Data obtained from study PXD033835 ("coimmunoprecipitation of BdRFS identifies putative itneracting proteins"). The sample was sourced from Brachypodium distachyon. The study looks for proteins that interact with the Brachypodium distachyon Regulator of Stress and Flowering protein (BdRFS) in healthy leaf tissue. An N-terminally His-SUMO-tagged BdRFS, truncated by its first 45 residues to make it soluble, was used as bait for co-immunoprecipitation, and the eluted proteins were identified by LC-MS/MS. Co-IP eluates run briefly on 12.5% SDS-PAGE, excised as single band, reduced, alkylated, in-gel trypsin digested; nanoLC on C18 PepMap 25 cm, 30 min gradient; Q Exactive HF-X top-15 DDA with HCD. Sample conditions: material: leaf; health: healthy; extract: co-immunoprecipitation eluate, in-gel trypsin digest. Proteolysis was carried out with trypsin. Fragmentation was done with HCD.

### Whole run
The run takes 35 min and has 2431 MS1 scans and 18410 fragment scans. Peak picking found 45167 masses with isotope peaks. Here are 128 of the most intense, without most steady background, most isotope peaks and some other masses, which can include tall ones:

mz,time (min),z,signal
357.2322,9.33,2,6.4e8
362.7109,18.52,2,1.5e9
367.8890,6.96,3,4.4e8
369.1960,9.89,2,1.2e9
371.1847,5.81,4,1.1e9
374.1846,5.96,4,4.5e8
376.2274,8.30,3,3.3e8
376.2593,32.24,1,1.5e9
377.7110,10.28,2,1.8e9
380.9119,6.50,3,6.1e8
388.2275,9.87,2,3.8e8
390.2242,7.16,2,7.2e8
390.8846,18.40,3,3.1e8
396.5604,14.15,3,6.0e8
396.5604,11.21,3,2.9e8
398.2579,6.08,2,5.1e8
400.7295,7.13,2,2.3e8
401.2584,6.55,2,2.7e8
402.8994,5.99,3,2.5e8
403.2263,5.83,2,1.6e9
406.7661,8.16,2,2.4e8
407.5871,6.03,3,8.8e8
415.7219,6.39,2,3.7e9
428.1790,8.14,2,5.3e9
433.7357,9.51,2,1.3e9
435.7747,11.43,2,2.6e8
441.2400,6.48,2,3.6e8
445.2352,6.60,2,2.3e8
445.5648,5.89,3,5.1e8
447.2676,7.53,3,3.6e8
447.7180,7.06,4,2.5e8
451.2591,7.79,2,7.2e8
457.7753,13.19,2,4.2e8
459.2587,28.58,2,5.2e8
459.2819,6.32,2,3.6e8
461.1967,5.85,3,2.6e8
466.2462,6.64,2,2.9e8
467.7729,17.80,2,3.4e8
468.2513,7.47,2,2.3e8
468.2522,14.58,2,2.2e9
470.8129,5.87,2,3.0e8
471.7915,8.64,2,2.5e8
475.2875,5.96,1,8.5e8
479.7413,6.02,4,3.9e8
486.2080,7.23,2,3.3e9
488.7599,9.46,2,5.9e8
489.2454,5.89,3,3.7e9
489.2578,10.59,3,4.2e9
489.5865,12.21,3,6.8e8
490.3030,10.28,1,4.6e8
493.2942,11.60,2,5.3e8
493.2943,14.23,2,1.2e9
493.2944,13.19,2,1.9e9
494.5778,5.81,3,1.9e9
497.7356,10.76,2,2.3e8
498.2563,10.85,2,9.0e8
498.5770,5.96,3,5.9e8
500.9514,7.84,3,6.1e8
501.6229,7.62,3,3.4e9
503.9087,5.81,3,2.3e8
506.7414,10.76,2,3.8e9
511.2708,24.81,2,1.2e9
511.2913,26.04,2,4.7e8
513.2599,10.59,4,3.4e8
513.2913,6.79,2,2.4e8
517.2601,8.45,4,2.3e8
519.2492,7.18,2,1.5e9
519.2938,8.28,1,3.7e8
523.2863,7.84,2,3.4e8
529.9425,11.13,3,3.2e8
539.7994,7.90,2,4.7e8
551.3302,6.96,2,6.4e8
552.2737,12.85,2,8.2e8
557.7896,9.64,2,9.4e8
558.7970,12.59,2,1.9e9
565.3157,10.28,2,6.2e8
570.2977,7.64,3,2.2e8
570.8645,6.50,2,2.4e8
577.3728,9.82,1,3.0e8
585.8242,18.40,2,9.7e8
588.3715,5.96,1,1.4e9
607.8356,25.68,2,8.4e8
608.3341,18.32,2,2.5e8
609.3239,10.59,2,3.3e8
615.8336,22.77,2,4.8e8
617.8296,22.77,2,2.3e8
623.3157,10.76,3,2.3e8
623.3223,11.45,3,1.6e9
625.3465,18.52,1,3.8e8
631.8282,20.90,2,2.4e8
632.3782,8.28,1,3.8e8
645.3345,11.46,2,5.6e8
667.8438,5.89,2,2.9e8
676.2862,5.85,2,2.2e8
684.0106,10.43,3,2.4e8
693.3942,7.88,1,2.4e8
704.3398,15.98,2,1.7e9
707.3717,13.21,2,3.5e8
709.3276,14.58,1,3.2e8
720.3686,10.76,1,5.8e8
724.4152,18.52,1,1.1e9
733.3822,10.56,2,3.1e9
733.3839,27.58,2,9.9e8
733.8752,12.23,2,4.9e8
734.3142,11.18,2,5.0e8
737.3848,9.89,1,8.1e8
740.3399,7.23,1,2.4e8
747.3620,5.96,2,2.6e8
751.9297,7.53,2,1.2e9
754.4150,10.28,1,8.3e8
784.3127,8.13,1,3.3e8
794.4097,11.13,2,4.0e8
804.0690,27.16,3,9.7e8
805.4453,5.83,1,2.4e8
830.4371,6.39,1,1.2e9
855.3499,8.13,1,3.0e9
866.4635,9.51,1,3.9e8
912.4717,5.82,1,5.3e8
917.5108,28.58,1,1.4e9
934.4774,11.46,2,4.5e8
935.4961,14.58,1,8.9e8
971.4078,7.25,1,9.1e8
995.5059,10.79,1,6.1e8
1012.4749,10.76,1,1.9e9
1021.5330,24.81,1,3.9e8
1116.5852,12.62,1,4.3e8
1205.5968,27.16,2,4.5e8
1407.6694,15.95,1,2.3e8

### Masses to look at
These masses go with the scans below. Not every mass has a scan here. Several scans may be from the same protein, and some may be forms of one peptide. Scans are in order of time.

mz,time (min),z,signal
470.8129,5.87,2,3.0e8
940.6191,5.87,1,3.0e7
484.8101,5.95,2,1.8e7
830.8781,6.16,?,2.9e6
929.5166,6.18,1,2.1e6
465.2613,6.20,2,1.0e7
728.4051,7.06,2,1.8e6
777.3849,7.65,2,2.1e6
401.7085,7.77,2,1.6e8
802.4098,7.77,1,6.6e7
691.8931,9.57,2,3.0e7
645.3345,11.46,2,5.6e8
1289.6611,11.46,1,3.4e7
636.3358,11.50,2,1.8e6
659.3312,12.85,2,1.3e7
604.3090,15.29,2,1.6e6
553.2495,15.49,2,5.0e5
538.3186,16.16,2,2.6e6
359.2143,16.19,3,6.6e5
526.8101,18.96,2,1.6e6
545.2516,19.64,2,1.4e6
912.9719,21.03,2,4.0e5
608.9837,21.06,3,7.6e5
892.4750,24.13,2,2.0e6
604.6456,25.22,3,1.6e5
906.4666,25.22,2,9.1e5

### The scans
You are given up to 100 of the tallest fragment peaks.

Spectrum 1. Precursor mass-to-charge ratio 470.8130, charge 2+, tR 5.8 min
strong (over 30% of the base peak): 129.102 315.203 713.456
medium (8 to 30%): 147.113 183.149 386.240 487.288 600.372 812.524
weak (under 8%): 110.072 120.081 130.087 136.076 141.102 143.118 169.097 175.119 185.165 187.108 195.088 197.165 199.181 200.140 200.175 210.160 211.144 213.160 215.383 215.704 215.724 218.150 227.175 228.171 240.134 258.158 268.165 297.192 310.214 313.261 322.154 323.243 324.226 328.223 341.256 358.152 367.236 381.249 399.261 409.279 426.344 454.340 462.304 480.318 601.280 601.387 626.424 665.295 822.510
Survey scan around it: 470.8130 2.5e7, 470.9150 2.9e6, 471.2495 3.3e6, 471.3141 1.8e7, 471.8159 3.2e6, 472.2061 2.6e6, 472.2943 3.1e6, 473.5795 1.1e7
Fragment assignments: [(147.113, "y1 +K"), (218.150, "y2 +A"), (315.203, "y3 +P"), (386.240, "y4 +A"), (487.288, "y5 +T"), (600.372, "y6 +I"), (713.456, "y7 +I"), (812.524, "y8 +V"), (228.171, "b2 +KV"), (341.256, "b3 +I"), (454.340, "b4 +I"), (626.424, "b6 +TA"), (129.102, "y1-H2O"), (130.087, "y1-NH3"), (200.140, "y2-H2O"), (297.192, "y3-H2O"), (210.160, "b2-H2O"), (211.144, "b2-NH3"), (323.243, "b3-H2O"), (324.226, "b3-NH3"), (200.175, "a2"), (313.261, "a3"), (426.344, "a4"), (462.304, "precursor-NH3²⁺"), (141.102, "AP-CO internal"), (169.097, "AP internal"), (185.165, "VI-CO internal"), (199.181, "II-CO internal"), (213.160, "VI internal"), (227.175, "II internal"), (240.134, "APA internal"), (310.214, "IIT-H2O internal"), (328.223, "IIT internal"), (399.261, "IITA internal")]
Possible peptides:
* KVIITAPAK (0.99)

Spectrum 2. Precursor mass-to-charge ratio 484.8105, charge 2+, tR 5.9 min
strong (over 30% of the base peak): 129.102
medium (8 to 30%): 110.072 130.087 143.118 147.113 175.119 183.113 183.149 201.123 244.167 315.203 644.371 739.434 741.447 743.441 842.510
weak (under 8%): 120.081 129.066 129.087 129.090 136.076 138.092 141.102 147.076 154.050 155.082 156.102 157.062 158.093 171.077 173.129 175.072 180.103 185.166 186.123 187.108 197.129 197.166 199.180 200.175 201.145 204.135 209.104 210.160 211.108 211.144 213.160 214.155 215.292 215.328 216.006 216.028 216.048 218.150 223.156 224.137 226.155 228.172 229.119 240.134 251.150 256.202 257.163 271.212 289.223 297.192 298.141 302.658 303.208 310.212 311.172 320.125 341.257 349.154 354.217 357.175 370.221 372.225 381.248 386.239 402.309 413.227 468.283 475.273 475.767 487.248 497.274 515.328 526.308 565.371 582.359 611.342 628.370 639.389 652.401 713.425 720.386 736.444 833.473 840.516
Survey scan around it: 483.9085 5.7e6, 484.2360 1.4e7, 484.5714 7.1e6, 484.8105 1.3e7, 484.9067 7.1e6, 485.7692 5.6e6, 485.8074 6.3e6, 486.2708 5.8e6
Compared with scan 1, the neutral mass is about 28.00 Da heavier. The peaks in common include scan 1's b2, b3, y1, y2, y3 and y4. Shifted by that mass: that scan's y6 to 628.370, y7 to 741.447, y8 to 840.516.
Fragment assignments: [(147.113, "y1 +K"), (218.150, "y2 +A"), (315.203, "y3 +P"), (386.239, "y4 +A"), (628.370, "y6 +IT[+27.9949]"), (741.447, "y7 +I"), (840.516, "y8 +V"), (228.172, "b2 +KV"), (341.257, "b3 +I"), (129.102, "y1-H2O"), (130.087, "y1-NH3"), (201.123, "y2-NH3"), (297.192, "y3-H2O"), (497.274, "y5-H2O"), (611.342, "y6-NH3"), (210.160, "b2-H2O"), (211.144, "b2-NH3"), (565.371, "b5-H2O"), (200.175, "a2"), (240.134, "APA internal"), (298.141, "T[+27.9949]AP internal")]
Possible peptides:
* KVIIT[+27.9949]APAK (0.90)

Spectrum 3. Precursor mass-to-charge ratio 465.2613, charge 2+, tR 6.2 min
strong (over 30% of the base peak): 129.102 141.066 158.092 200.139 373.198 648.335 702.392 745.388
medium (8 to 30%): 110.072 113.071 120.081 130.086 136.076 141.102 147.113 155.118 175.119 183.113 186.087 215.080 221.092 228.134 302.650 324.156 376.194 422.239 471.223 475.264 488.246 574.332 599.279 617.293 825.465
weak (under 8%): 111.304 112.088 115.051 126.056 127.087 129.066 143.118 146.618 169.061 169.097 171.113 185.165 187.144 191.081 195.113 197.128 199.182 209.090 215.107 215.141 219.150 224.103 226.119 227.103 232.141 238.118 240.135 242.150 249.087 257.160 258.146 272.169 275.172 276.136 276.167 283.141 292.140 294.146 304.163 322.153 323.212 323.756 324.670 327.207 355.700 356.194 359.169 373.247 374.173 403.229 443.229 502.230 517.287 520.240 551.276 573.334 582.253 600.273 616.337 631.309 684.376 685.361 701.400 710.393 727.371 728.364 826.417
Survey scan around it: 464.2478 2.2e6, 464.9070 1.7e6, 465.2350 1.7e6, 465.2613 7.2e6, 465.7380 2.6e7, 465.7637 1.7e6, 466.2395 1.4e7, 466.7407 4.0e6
Fragment assignments: [(175.119, "y1 +R"), (376.194, "y3 +SN"), (475.264, "y4 +V"), (574.332, "y5 +V"), (702.392, "y6 +Q"), (228.134, "b2 +NI"), (356.194, "b3 +Q"), (158.092, "y1-NH3"), (359.169, "y3-NH3"), (684.376, "y6-H2O"), (685.361, "y6-NH3"), (200.139, "a2"), (112.088, "imm. R-NH3")]
Possible peptides:
* NIQVVSNR (0.95)
Probably co-isolated: NAPPEFQK, charge 2, m/z 465.74; its peaks: y1 147.113, b2 186.087, y2 275.172, b3 283.141, y3 422.239, y5 648.335, y6 745.388

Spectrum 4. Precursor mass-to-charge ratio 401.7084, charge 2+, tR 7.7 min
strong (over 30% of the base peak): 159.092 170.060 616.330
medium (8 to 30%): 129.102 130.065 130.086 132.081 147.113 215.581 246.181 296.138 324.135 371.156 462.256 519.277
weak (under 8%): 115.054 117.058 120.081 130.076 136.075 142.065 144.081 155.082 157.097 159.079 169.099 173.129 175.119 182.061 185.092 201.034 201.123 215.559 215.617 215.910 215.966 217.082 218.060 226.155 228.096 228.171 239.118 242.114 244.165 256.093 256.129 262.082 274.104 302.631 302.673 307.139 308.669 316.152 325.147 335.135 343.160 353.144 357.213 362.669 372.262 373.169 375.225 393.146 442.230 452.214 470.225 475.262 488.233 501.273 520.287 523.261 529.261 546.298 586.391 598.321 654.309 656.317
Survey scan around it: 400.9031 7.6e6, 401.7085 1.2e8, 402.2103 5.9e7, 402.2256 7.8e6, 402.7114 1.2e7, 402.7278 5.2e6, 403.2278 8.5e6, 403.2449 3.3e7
Fragment assignments: [(147.113, "y1 +K"), (246.181, "y2 +V"), (375.225, "y3 +E"), (462.256, "y4 +S"), (519.277, "y5 +G"), (616.330, "y6 +P"), (308.669, "y6²⁺"), (129.102, "y1-H2O"), (130.086, "y1-NH3"), (228.171, "y2-H2O"), (357.213, "y3-H2O"), (598.321, "y6-H2O"), (242.114, "PGS internal"), (256.093, "GSE-H2O internal"), (274.104, "GSE internal"), (316.152, "SEV internal"), (371.156, "PGSE internal"), (373.169, "GSEV internal"), (470.225, "PGSEV internal"), (159.092, "imm. W")]
Possible peptides:
* WPGSEVK (0.98)

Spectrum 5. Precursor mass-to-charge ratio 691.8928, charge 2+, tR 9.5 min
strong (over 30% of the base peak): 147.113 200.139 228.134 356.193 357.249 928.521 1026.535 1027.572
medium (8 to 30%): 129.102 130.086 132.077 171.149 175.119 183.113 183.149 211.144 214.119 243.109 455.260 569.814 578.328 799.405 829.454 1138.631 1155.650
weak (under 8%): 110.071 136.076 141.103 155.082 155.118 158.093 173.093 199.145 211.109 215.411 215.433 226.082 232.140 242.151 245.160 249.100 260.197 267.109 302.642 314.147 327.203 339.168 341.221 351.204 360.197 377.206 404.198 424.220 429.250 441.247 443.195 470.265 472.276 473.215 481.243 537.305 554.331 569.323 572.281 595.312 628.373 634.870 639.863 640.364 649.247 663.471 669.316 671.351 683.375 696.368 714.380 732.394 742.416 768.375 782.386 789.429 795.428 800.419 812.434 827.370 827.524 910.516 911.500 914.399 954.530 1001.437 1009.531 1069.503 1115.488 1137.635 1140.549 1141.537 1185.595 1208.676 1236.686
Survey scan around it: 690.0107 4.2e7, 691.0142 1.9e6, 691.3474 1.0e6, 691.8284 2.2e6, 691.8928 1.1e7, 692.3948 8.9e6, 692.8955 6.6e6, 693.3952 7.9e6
Compared with scan 3, the neutral mass is about 453.26 Da heavier. Shared peaks include scan 3's b2 and b3. Shifted by that mass: scan 3's y1 to 628.373 (y5 here), y3 to 829.454 (y7 here), y4 to 928.521 (y8 here), y6 to 1155.650 (y10 here).
Fragment assignments: [(147.113, "y1 +K"), (260.197, "y2 +L"), (357.249, "y3 +P"), (472.276, "y4 +D"), (628.373, "y5 +R"), (742.416, "y6 +N"), (829.454, "y7 +S"), (928.521, "y8 +V"), (1155.650, "y10 +QV"), (578.328, "y10²⁺"), (634.870, "y11²⁺ +I"), (228.134, "b2 +NI"), (356.193, "b3 +Q"), (455.260, "b4 +V"), (554.331, "b5 +V"), (911.500, "b8 +SNR"), (1026.535, "b9 +D"), (129.102, "y1-H2O"), (130.086, "y1-NH3"), (812.434, "y7-NH3"), (910.516, "y8-H2O"), (1137.635, "y10-H2O"), (1138.631, "y10-NH3"), (569.323, "y10-H2O²⁺"), (569.814, "y10-NH3²⁺"), (211.109, "b2-NH3"), (339.168, "b3-NH3"), (537.305, "b5-NH3"), (200.139, "a2"), (683.375, "precursor-NH3²⁺"), (171.149, "VV-CO internal"), (183.149, "PL-CO internal"), (199.145, "VV internal"), (211.144, "PL internal"), (242.151, "IQ internal"), (327.203, "QVV internal"), (341.221, "IQV internal")]
Possible peptides:
* NIQVVSNRDPLK (0.99)

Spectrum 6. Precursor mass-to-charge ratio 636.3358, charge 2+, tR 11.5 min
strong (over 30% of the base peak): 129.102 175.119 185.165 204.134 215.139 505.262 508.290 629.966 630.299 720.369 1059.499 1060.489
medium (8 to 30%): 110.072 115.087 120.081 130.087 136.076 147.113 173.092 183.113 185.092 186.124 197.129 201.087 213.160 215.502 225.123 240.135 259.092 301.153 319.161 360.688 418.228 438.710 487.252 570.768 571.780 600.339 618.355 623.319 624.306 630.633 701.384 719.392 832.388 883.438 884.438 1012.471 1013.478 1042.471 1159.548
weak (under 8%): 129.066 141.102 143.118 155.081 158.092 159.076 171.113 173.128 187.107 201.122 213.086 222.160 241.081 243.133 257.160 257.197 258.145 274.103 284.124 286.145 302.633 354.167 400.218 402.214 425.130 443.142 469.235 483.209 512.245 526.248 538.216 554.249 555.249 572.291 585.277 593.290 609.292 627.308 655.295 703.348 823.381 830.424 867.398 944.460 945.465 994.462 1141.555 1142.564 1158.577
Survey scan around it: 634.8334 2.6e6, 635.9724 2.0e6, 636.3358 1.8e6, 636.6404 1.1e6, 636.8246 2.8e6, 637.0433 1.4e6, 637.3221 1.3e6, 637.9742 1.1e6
Fragment assignments: [(147.113, "y1 +K"), (204.134, "y2 +G"), (319.161, "y3 +D"), (418.228, "y4 +V"), (505.262, "y5 +S"), (719.392, "y7 +TI"), (830.424, "y8 +E[-18.0106]"), (944.460, "y9 +N"), (1059.499, "y10 +D"), (213.160, "b2 +IV"), (129.102, "y1-H2O"), (130.087, "y1-NH3"), (186.124, "y2-H2O"), (187.107, "y2-NH3"), (301.153, "y3-H2O"), (400.218, "y4-H2O"), (487.252, "y5-H2O"), (600.339, "y6-H2O"), (701.384, "y7-H2O"), (1042.471, "y10-NH3"), (185.165, "a2")]
Possible peptides:
* IVDNE[-18.0106]TISVDGK (0.40)
* IVD[-18.0106]NETISVDGK (0.20)
* IVDNET[-18.0106]ISVDGK (0.15)
* IVDNETIS[-18.0106]VDGK (0.10)
Too few site-determining ions to place the modification firmly.

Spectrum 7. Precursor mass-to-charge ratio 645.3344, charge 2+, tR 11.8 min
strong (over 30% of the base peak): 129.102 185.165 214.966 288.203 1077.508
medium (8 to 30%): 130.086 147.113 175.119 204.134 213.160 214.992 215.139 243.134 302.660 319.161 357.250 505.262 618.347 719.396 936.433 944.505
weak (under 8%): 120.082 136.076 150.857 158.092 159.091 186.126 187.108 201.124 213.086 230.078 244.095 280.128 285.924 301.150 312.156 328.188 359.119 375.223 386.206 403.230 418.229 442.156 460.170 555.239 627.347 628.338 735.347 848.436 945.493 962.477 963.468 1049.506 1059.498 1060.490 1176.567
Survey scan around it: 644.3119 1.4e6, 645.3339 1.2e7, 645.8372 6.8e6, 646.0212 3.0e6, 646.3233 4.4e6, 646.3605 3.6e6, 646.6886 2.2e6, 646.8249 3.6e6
Fragment assignments: [(147.113, "y1 +K"), (204.134, "y2 +G"), (319.161, "y3 +D"), (418.229, "y4 +V"), (505.262, "y5 +S"), (618.347, "y6 +I"), (719.396, "y7 +T"), (848.436, "y8 +E"), (962.477, "y9 +N"), (1077.508, "y10 +D"), (1176.567, "y11 +V"), (213.160, "b2 +IV"), (328.188, "b3 +D"), (129.102, "y1-H2O"), (130.086, "y1-NH3"), (187.108, "y2-NH3"), (301.150, "y3-H2O"), (1059.498, "y10-H2O"), (1060.490, "y10-NH3"), (185.165, "a2"), (201.124, "IS internal"), (215.139, "TI internal"), (230.078, "DN internal"), (244.095, "NE internal"), (359.119, "DNE internal"), (460.170, "DNET internal")]
Possible peptides:
* IVDNETISVDGK (0.99)

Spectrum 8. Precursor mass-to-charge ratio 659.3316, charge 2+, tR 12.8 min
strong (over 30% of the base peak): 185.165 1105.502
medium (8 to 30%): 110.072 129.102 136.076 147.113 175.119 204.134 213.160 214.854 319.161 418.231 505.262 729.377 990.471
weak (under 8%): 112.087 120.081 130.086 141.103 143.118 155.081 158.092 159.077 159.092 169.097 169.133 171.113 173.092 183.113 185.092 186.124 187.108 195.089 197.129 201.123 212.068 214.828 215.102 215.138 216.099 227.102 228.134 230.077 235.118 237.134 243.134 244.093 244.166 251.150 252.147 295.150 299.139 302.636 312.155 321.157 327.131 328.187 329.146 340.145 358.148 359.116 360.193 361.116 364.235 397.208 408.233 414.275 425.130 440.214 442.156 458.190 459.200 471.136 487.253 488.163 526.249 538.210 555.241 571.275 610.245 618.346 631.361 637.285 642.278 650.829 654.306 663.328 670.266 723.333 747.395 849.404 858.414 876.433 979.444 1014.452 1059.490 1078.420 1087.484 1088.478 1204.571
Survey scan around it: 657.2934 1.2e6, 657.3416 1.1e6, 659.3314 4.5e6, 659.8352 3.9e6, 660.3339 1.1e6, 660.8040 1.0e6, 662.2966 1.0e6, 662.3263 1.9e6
Against scan 7, the neutral mass is about 27.99 Da heavier. Shared peaks include scan 7's b2, b3, y1, y2, y3, y4, y5 and y6. Moved by the same mass: scan 7's y7 to 747.395, y8 to 876.433, y9 to 990.471, y10 to 1105.502, y11 to 1204.571.
Fragment assignments: [(147.113, "y1 +K"), (204.134, "y2 +G"), (319.161, "y3 +D"), (418.231, "y4 +V"), (505.262, "y5 +S"), (618.346, "y6 +I"), (747.395, "y7 +T[+27.9949]"), (876.433, "y8 +E"), (990.471, "y9 +N"), (1105.502, "y10 +D"), (1204.571, "y11 +V"), (213.160, "b2 +IV"), (328.187, "b3 +D"), (571.275, "b5 +NE"), (129.102, "y1-H2O"), (130.086, "y1-NH3"), (186.124, "y2-H2O"), (187.108, "y2-NH3"), (487.253, "y5-H2O"), (729.377, "y7-H2O"), (858.414, "y8-H2O"), (1087.484, "y10-H2O"), (1088.478, "y10-NH3"), (185.165, "a2"), (183.113, "IS-H2O internal"), (201.123, "IS internal"), (215.102, "VD internal"), (215.138, "T[+27.9949]I-CO internal"), (216.099, "NE-CO internal"), (230.077, "DN internal"), (243.134, "T[+27.9949]I internal"), (244.093, "NE internal"), (329.146, "VDN internal"), (458.190, "VDNE internal"), (488.163, "DNET[+27.9949] internal")]
Possible peptides:
* IVDNET[+27.9949]ISVDGK (0.90)

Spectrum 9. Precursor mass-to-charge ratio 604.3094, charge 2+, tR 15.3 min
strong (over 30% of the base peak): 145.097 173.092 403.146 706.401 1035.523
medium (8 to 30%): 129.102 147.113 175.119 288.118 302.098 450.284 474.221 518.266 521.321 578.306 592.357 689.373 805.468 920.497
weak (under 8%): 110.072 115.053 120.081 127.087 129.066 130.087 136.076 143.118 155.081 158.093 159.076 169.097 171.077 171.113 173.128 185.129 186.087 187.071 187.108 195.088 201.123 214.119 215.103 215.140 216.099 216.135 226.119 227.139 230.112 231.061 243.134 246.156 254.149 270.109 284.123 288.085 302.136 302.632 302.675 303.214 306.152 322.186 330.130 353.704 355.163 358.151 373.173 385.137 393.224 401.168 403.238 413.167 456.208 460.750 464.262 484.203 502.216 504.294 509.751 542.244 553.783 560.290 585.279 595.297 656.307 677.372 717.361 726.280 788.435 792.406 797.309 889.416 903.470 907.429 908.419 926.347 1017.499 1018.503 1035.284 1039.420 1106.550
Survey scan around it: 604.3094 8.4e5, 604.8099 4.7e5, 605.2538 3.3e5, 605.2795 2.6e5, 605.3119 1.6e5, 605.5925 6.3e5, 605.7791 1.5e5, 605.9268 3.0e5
Fragment assignments: [(147.113, "y1 +K"), (303.214, "y2 +R"), (450.284, "y3 +F"), (521.321, "y4 +A"), (592.357, "y5 +A"), (706.401, "y6 +N"), (353.704, "y6²⁺"), (805.468, "y7 +V"), (403.238, "y7²⁺"), (920.497, "y8 +D"), (460.750, "y8²⁺"), (1035.523, "y9 +D"), (518.266, "y9²⁺"), (1106.550, "y10 +A"), (553.783, "y10²⁺"), (173.092, "b2 +TA"), (288.118, "b3 +D"), (403.146, "b4 +D"), (502.216, "b5 +V"), (129.102, "y1-H2O"), (130.087, "y1-NH3"), (504.294, "y4-NH3"), (689.373, "y6-NH3"), (788.435, "y7-NH3"), (903.470, "y8-NH3"), (1018.503, "y9-NH3"), (509.751, "y9-NH3²⁺"), (155.081, "b2-H2O"), (270.109, "b3-H2O"), (385.137, "b4-H2O"), (484.203, "b5-H2O"), (145.097, "a2"), (474.221, "a5"), (595.297, "precursor-H2O²⁺"), (158.093, "NA-CO internal"), (159.076, "AD-CO internal"), (186.087, "NA internal"), (187.071, "AD internal"), (187.108, "DV-CO internal"), (214.119, "VN internal"), (215.103, "DV internal"), (231.061, "DD internal"), (302.098, "ADD internal"), (330.130, "DDV internal"), (401.168, "ADDV internal"), (120.081, "imm. F")]
Possible peptides:
* TADDVNAAFRK (0.99)

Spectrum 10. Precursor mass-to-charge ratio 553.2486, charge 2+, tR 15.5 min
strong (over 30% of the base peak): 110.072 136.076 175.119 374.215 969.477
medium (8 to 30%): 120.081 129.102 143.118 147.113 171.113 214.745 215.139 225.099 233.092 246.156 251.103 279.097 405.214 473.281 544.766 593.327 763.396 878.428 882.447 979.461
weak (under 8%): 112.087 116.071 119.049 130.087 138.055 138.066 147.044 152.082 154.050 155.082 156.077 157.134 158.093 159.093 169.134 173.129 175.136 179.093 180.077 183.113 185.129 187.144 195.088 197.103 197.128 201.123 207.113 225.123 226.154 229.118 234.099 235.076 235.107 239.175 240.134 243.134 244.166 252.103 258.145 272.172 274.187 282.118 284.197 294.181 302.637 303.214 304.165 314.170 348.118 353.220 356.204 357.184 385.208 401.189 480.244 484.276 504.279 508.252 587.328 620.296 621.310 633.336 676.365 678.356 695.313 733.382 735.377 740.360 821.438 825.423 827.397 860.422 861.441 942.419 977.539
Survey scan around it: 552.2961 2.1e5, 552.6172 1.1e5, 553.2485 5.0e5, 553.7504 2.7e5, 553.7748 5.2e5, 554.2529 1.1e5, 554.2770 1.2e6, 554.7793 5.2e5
Fragment assignments: [(147.113, "y1 +K"), (294.181, "y2 +F"), (480.244, "y4 +GT[+27.9949]"), (593.327, "y5 +L"), (740.360, "y6 +M[+15.9949]"), (827.397, "y7 +S"), (942.419, "y8 +D"), (279.097, "b2 +YD"), (129.102, "y1-H2O"), (130.087, "y1-NH3"), (405.214, "y3-H2O"), (676.365, "y6-CH4SO"), (763.396, "y7-CH4SO"), (878.428, "y8-CH4SO"), (348.118, "b3-H2O"), (251.103, "a2"), (120.081, "imm. F"), (136.076, "imm. Y")]
Possible peptides:
* YDSM[+15.9949]LGT[+27.9949]FK (0.75)

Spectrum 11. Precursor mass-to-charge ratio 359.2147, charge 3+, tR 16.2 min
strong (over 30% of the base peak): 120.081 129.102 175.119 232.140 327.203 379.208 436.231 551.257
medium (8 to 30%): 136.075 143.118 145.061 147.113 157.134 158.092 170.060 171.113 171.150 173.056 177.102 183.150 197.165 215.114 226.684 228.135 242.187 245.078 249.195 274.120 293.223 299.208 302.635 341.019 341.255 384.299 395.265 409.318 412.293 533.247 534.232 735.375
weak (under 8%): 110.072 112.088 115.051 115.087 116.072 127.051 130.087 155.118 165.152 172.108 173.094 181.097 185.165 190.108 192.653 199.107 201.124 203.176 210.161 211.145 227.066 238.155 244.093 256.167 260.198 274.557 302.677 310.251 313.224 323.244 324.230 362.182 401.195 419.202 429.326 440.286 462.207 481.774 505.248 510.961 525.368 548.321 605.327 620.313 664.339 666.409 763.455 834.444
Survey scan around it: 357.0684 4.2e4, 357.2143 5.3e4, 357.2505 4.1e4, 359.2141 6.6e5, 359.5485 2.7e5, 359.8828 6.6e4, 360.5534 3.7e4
Fragment assignments: [(175.119, "y1 +R"), (232.140, "y2 +G"), (379.208, "y3 +F"), (190.108, "y3²⁺"), (436.231, "y4 +G"), (551.257, "y5 +N[+0.9840]"), (664.339, "y6 +I"), (735.375, "y7 +A"), (834.444, "y8 +V"), (481.774, "y9²⁺ +K"), (242.187, "b2 +LK"), (341.255, "b3 +V"), (412.293, "b4 +A"), (158.092, "y1-NH3"), (215.114, "y2-NH3"), (362.182, "y3-NH3"), (419.202, "y4-NH3"), (534.232, "y5-NH3"), (323.244, "b3-H2O"), (324.230, "b3-NH3"), (395.265, "b4-NH3"), (384.299, "a4"), (143.118, "VA-CO internal"), (145.061, "N[+0.9840]G-CO internal"), (171.113, "VA internal"), (173.056, "N[+0.9840]G internal"), (299.208, "KVA internal"), (112.088, "imm. R-NH3"), (120.081, "imm. F")]
Possible peptides:
* LKVAIN[+0.9840]GFGR (0.99)

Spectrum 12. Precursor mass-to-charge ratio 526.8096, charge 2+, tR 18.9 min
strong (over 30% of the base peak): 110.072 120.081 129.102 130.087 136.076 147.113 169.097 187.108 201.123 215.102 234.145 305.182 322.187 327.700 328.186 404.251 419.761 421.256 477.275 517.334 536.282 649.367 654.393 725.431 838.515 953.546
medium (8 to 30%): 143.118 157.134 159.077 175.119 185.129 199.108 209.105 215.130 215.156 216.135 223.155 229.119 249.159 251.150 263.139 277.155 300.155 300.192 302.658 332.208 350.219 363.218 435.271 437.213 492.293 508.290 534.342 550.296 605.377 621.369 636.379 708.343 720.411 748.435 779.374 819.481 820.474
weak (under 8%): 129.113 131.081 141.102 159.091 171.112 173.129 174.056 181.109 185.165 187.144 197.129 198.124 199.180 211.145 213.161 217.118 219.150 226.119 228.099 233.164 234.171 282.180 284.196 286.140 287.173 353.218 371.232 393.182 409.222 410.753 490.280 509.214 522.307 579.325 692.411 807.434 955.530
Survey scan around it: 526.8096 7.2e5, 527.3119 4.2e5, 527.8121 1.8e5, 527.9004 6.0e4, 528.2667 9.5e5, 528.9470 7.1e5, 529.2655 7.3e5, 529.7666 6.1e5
Fragment assignments: [(147.113, "y1 +K"), (234.145, "y2 +S"), (305.182, "y3 +A"), (404.251, "y4 +V"), (517.334, "y5 +L"), (654.393, "y6 +H"), (327.700, "y6²⁺"), (725.431, "y7 +A"), (363.218, "y7²⁺"), (838.515, "y8 +L"), (419.761, "y8²⁺"), (953.546, "y9 +D"), (477.275, "y9²⁺"), (215.102, "b2 +VD"), (328.186, "b3 +L"), (536.282, "b5 +AH"), (649.367, "b6 +L"), (748.435, "b7 +V"), (129.102, "y1-H2O"), (130.087, "y1-NH3"), (216.135, "y2-H2O"), (217.118, "y2-NH3"), (287.173, "y3-H2O"), (636.379, "y6-H2O"), (410.753, "y8-H2O²⁺"), (187.108, "a2"), (300.192, "a3"), (508.290, "a5"), (621.369, "a6"), (131.081, "AS-CO internal"), (143.118, "VA-CO internal"), (157.134, "LA-CO internal"), (159.077, "AS internal"), (171.112, "VA internal"), (181.109, "AH-CO internal"), (185.129, "LA internal"), (185.165, "LV-CO internal"), (201.123, "DL-CO internal"), (209.105, "AH internal"), (213.161, "LV internal"), (223.155, "HL-CO internal"), (229.119, "DL internal"), (251.150, "HL internal"), (284.196, "LVA internal"), (300.155, "DLA internal"), (322.187, "LAH internal"), (350.219, "HLV internal"), (421.256, "AHLV internal"), (435.271, "LAHL internal"), (437.213, "DLAH internal"), (110.072, "imm. H")]
Possible peptides:
* VDLAHLVASK (0.99)

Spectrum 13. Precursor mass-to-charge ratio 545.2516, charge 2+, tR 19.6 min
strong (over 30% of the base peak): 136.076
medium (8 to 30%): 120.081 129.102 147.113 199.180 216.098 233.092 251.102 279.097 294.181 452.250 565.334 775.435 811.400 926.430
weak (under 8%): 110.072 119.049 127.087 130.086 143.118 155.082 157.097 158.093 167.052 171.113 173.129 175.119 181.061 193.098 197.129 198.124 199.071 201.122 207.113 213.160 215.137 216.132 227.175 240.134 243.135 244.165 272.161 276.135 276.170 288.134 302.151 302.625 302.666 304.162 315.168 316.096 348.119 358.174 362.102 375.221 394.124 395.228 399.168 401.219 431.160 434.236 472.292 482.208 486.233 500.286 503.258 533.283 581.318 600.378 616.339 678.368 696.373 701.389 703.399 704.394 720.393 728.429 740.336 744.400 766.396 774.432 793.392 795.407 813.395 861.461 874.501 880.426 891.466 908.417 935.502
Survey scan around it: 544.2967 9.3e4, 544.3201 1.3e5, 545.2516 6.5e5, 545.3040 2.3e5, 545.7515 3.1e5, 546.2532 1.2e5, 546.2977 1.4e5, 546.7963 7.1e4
Fragment assignments: [(147.113, "y1 +K"), (294.181, "y2 +F"), (395.228, "y3 +T"), (452.250, "y4 +G"), (565.334, "y5 +L"), (696.373, "y6 +M"), (811.400, "y7 +S[+27.9949]"), (926.430, "y8 +D"), (279.097, "b2 +YD"), (394.124, "b3 +S[+27.9949]"), (129.102, "y1-H2O"), (130.086, "y1-NH3"), (276.170, "y2-H2O"), (434.236, "y4-H2O"), (678.368, "y6-H2O"), (793.392, "y7-H2O"), (908.417, "y8-H2O"), (251.102, "a2"), (143.118, "LG-CO internal"), (171.113, "LG internal"), (272.161, "LGT internal"), (302.151, "MLG internal"), (362.102, "DS[+27.9949]M internal"), (120.081, "imm. F"), (136.076, "imm. Y")]
Possible peptides:
* YDS[+27.9949]MLGTFK (0.90)

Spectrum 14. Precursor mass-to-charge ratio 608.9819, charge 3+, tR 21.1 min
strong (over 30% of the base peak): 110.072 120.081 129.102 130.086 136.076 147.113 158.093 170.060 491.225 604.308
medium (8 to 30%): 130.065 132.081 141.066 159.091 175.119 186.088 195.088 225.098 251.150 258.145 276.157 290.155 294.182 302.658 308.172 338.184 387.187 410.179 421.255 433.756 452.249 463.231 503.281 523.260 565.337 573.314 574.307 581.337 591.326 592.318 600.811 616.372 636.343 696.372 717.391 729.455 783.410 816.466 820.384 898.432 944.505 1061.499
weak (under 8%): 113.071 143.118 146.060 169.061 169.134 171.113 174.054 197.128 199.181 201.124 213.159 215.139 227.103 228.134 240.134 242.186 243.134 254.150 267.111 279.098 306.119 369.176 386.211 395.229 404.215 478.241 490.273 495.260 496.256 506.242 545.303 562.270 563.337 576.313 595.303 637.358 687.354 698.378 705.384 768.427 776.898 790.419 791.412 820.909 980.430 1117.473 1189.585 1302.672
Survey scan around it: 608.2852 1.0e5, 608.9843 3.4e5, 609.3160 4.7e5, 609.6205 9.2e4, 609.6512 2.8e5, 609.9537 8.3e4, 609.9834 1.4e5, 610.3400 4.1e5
Relative to scan 13, the neutral mass is about 735.44 Da heavier. Recurring here: scan 13's y1, y2, y3, y4, y5 and y6.
Fragment assignments: [(147.113, "y1 +K"), (294.182, "y2 +F"), (395.229, "y3 +T"), (452.249, "y4 +G"), (565.337, "y5 +L"), (696.372, "y6 +M"), (783.410, "y7 +S"), (898.432, "y8 +D"), (1061.499, "y9 +Y"), (1189.585, "y10 +K"), (595.303, "y10²⁺"), (1302.672, "y11 +L"), (776.898, "y13²⁺ +HL"), (186.088, "b2 +NA"), (410.179, "b4 +SH"), (523.260, "b5 +L"), (636.343, "b6 +L"), (687.354, "b12²⁺"), (129.102, "y1-H2O"), (130.086, "y1-NH3"), (169.061, "b2-NH3"), (506.242, "b5-NH3"), (158.093, "a2"), (338.184, "SHL internal"), (110.072, "imm. H"), (120.081, "imm. F"), (136.076, "imm. Y")]
Possible peptides:
* NASHLLKYDSMLGTFK (0.99)

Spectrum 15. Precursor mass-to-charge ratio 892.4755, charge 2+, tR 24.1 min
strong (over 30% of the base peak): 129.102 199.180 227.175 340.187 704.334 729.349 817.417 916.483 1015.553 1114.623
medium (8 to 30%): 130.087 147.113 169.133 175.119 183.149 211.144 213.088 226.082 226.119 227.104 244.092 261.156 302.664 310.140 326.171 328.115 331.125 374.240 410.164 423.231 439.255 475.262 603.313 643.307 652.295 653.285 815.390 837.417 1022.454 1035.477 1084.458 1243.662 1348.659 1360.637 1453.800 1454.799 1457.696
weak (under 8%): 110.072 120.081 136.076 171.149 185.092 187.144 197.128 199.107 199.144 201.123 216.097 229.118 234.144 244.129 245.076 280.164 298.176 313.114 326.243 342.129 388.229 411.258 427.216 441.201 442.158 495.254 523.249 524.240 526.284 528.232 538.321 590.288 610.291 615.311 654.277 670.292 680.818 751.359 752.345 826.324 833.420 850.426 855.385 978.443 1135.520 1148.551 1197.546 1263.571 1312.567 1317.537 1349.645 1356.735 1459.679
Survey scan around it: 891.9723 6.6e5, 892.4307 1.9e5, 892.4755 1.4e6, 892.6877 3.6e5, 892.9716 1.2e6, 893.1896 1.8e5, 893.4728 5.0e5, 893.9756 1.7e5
Fragment assignments: [(175.119, "y1 +R"), (388.229, "y4 +GGV"), (475.262, "y5 +S"), (590.288, "y6 +D"), (704.334, "y7 +N"), (817.417, "y8 +I"), (916.483, "y9 +V"), (1015.553, "y10 +V"), (1114.623, "y11 +V"), (1243.662, "y12 +E"), (1356.735, "y13 +L"), (1453.800, "y14 +P"), (244.092, "b2 +EN"), (331.125, "b3 +S"), (226.082, "b2-H2O"), (313.114, "b3-H2O"), (410.164, "b4-H2O"), (523.249, "b5-H2O"), (524.240, "b5-NH3"), (652.295, "b6-H2O"), (653.285, "b6-NH3"), (751.359, "b7-H2O"), (752.345, "b7-NH3"), (850.426, "b8-H2O"), (216.097, "a2"), (280.164, "SPL-H2O internal"), (298.176, "SPL internal"), (340.187, "PLE internal"), (427.216, "SPLE internal"), (439.255, "PLEV internal"), (538.321, "PLEVV internal"), (1454.799, "y14 M+1")]
Possible peptides:
* ENSPLEVVVINDSGGVR (0.90)

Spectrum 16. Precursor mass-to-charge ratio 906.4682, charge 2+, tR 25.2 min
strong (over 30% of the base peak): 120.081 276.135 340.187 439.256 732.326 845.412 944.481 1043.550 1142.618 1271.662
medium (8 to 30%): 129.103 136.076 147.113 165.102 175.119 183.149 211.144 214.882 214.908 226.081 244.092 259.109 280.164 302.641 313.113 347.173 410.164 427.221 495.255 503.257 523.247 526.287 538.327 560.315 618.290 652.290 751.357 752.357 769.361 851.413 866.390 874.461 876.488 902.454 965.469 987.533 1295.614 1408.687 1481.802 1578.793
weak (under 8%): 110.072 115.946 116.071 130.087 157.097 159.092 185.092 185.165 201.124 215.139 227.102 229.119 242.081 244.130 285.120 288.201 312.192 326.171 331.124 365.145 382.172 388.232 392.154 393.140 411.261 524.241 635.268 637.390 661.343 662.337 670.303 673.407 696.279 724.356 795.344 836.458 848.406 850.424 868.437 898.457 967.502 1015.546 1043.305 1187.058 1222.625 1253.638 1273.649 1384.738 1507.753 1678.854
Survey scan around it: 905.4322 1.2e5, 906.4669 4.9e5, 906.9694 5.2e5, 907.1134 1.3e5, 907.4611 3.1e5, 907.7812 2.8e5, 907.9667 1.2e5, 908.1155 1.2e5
Compared with scan 15, the neutral mass is about 27.99 Da heavier. Shared peaks include that scan's b2, b3, y1 and y4. Shifted by that mass: that scan's y5 to 503.257, y7 to 732.326, y8 to 845.412, y9 to 944.481, y10 to 1043.550.
Fragment assignments: [(175.119, "y1 +R"), (388.232, "y4 +GGV"), (503.257, "y5 +S[+27.9949]"), (618.290, "y6 +D"), (732.326, "y7 +N"), (845.412, "y8 +I"), (944.481, "y9 +V"), (1043.550, "y10 +V"), (1142.618, "y11 +V"), (1271.662, "y12 +E"), (1384.738, "y13 +L"), (1481.802, "y14 +P"), (244.092, "b2 +EN"), (331.124, "b3 +S"), (670.303, "b6 +PLE"), (868.437, "b8 +VV"), (967.502, "b9 +V"), (1253.638, "y12-H2O"), (226.081, "b2-H2O"), (313.113, "b3-H2O"), (410.164, "b4-H2O"), (523.247, "b5-H2O"), (524.241, "b5-NH3"), (652.290, "b6-H2O"), (751.357, "b7-H2O"), (752.357, "b7-NH3"), (850.424, "b8-H2O"), (851.413, "b8-NH3"), (129.103, "GV-CO internal"), (157.097, "GV internal"), (183.149, "PL-CO internal"), (185.092, "SP internal"), (201.124, "EV-CO internal"), (211.144, "PL internal"), (229.119, "EV internal"), (340.187, "PLE internal"), (427.221, "SPLE internal"), (439.256, "PLEV internal"), (538.327, "PLEVV internal"), (637.390, "PLEVVV internal")]
Possible peptides:
* ENSPLEVVVINDS[+27.9949]GGVR (0.90)

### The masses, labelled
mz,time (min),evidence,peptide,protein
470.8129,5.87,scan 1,KVIITAPAK,Glyceraldehyde-3-phosphate dehydrogenase (A0A0Q3LKL4)
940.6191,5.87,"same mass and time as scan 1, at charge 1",KVIITAPAK,Glyceraldehyde-3-phosphate dehydrogenase (A0A0Q3LKL4)
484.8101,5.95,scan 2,KVIIT[+27.9949]APAK,Glyceraldehyde-3-phosphate dehydrogenase (A0A0Q3LKL4)
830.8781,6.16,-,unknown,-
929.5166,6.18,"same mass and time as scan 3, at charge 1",NIQVVSNR,Glyceraldehyde-3-phosphate dehydrogenase (A0A0Q3LKL4)
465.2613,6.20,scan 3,NIQVVSNR,Glyceraldehyde-3-phosphate dehydrogenase (A0A0Q3LKL4)
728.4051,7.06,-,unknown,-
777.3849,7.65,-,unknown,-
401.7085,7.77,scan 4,WPGSEVK,Glyceraldehyde-3-phosphate dehydrogenase (A0A0Q3LKL4)
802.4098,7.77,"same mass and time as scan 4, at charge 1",WPGSEVK,Glyceraldehyde-3-phosphate dehydrogenase (A0A0Q3LKL4)
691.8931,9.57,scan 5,NIQVVSNRDPLK,Glyceraldehyde-3-phosphate dehydrogenase (A0A0Q3LKL4)
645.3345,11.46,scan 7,IVDNETISVDGK,Glyceraldehyde-3-phosphate dehydrogenase (A0A0Q3LKL4)
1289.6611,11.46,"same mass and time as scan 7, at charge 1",IVDNETISVDGK,Glyceraldehyde-3-phosphate dehydrogenase (A0A0Q3LKL4)
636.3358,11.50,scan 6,IVDNE[-18.0106]TISVDGK (site uncertain),Glyceraldehyde-3-phosphate dehydrogenase (A0A0Q3LKL4)
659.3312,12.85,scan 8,IVDNET[+27.9949]ISVDGK,Glyceraldehyde-3-phosphate dehydrogenase (A0A0Q3LKL4)
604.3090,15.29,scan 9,TADDVNAAFRK,Glyceraldehyde-3-phosphate dehydrogenase (A0A0Q3LKL4)
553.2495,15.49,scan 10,YDSM[+15.9949]LGT[+27.9949]FK (uncertain),"Glyceraldehyde-3-phosphate dehydrogenase (A0A0Q3LKL4), if the peptide is right"
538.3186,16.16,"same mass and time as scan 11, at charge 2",LKVAIN[+0.9840]GFGR,Glyceraldehyde-3-phosphate dehydrogenase (A0A0Q3LKL4)
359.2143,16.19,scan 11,LKVAIN[+0.9840]GFGR,Glyceraldehyde-3-phosphate dehydrogenase (A0A0Q3LKL4)
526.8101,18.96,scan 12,VDLAHLVASK,Glyceraldehyde-3-phosphate dehydrogenase (A0A0Q3LKL4)
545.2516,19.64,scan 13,YDS[+27.9949]MLGTFK,Glyceraldehyde-3-phosphate dehydrogenase (A0A0Q3LKL4)
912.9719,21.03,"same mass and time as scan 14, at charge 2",NASHLLKYDSMLGTFK,Glyceraldehyde-3-phosphate dehydrogenase (A0A0Q3LKL4)
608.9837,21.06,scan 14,NASHLLKYDSMLGTFK,Glyceraldehyde-3-phosphate dehydrogenase (A0A0Q3LKL4)
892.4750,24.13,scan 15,ENSPLEVVVINDSGGVR,Glyceraldehyde-3-phosphate dehydrogenase (A0A0Q3LKL4)
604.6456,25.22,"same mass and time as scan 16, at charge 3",ENSPLEVVVINDS[+27.9949]GGVR,Glyceraldehyde-3-phosphate dehydrogenase (A0A0Q3LKL4)
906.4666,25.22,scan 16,ENSPLEVVVINDS[+27.9949]GGVR,Glyceraldehyde-3-phosphate dehydrogenase (A0A0Q3LKL4)

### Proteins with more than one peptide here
- Scans 1, 2, 3, 4, 5, 6, 7, 8, 9, 11, 12, 13, 14, 15 and 16: 11 peptides of Glyceraldehyde-3-phosphate dehydrogenase (LOC100829538, A0A0Q3LKL4). These scans cover residues 81-90, 103-135, 140-163, 197-205, 336-346 and 407-423 of its 446 residues. Scan 10 may belong here too.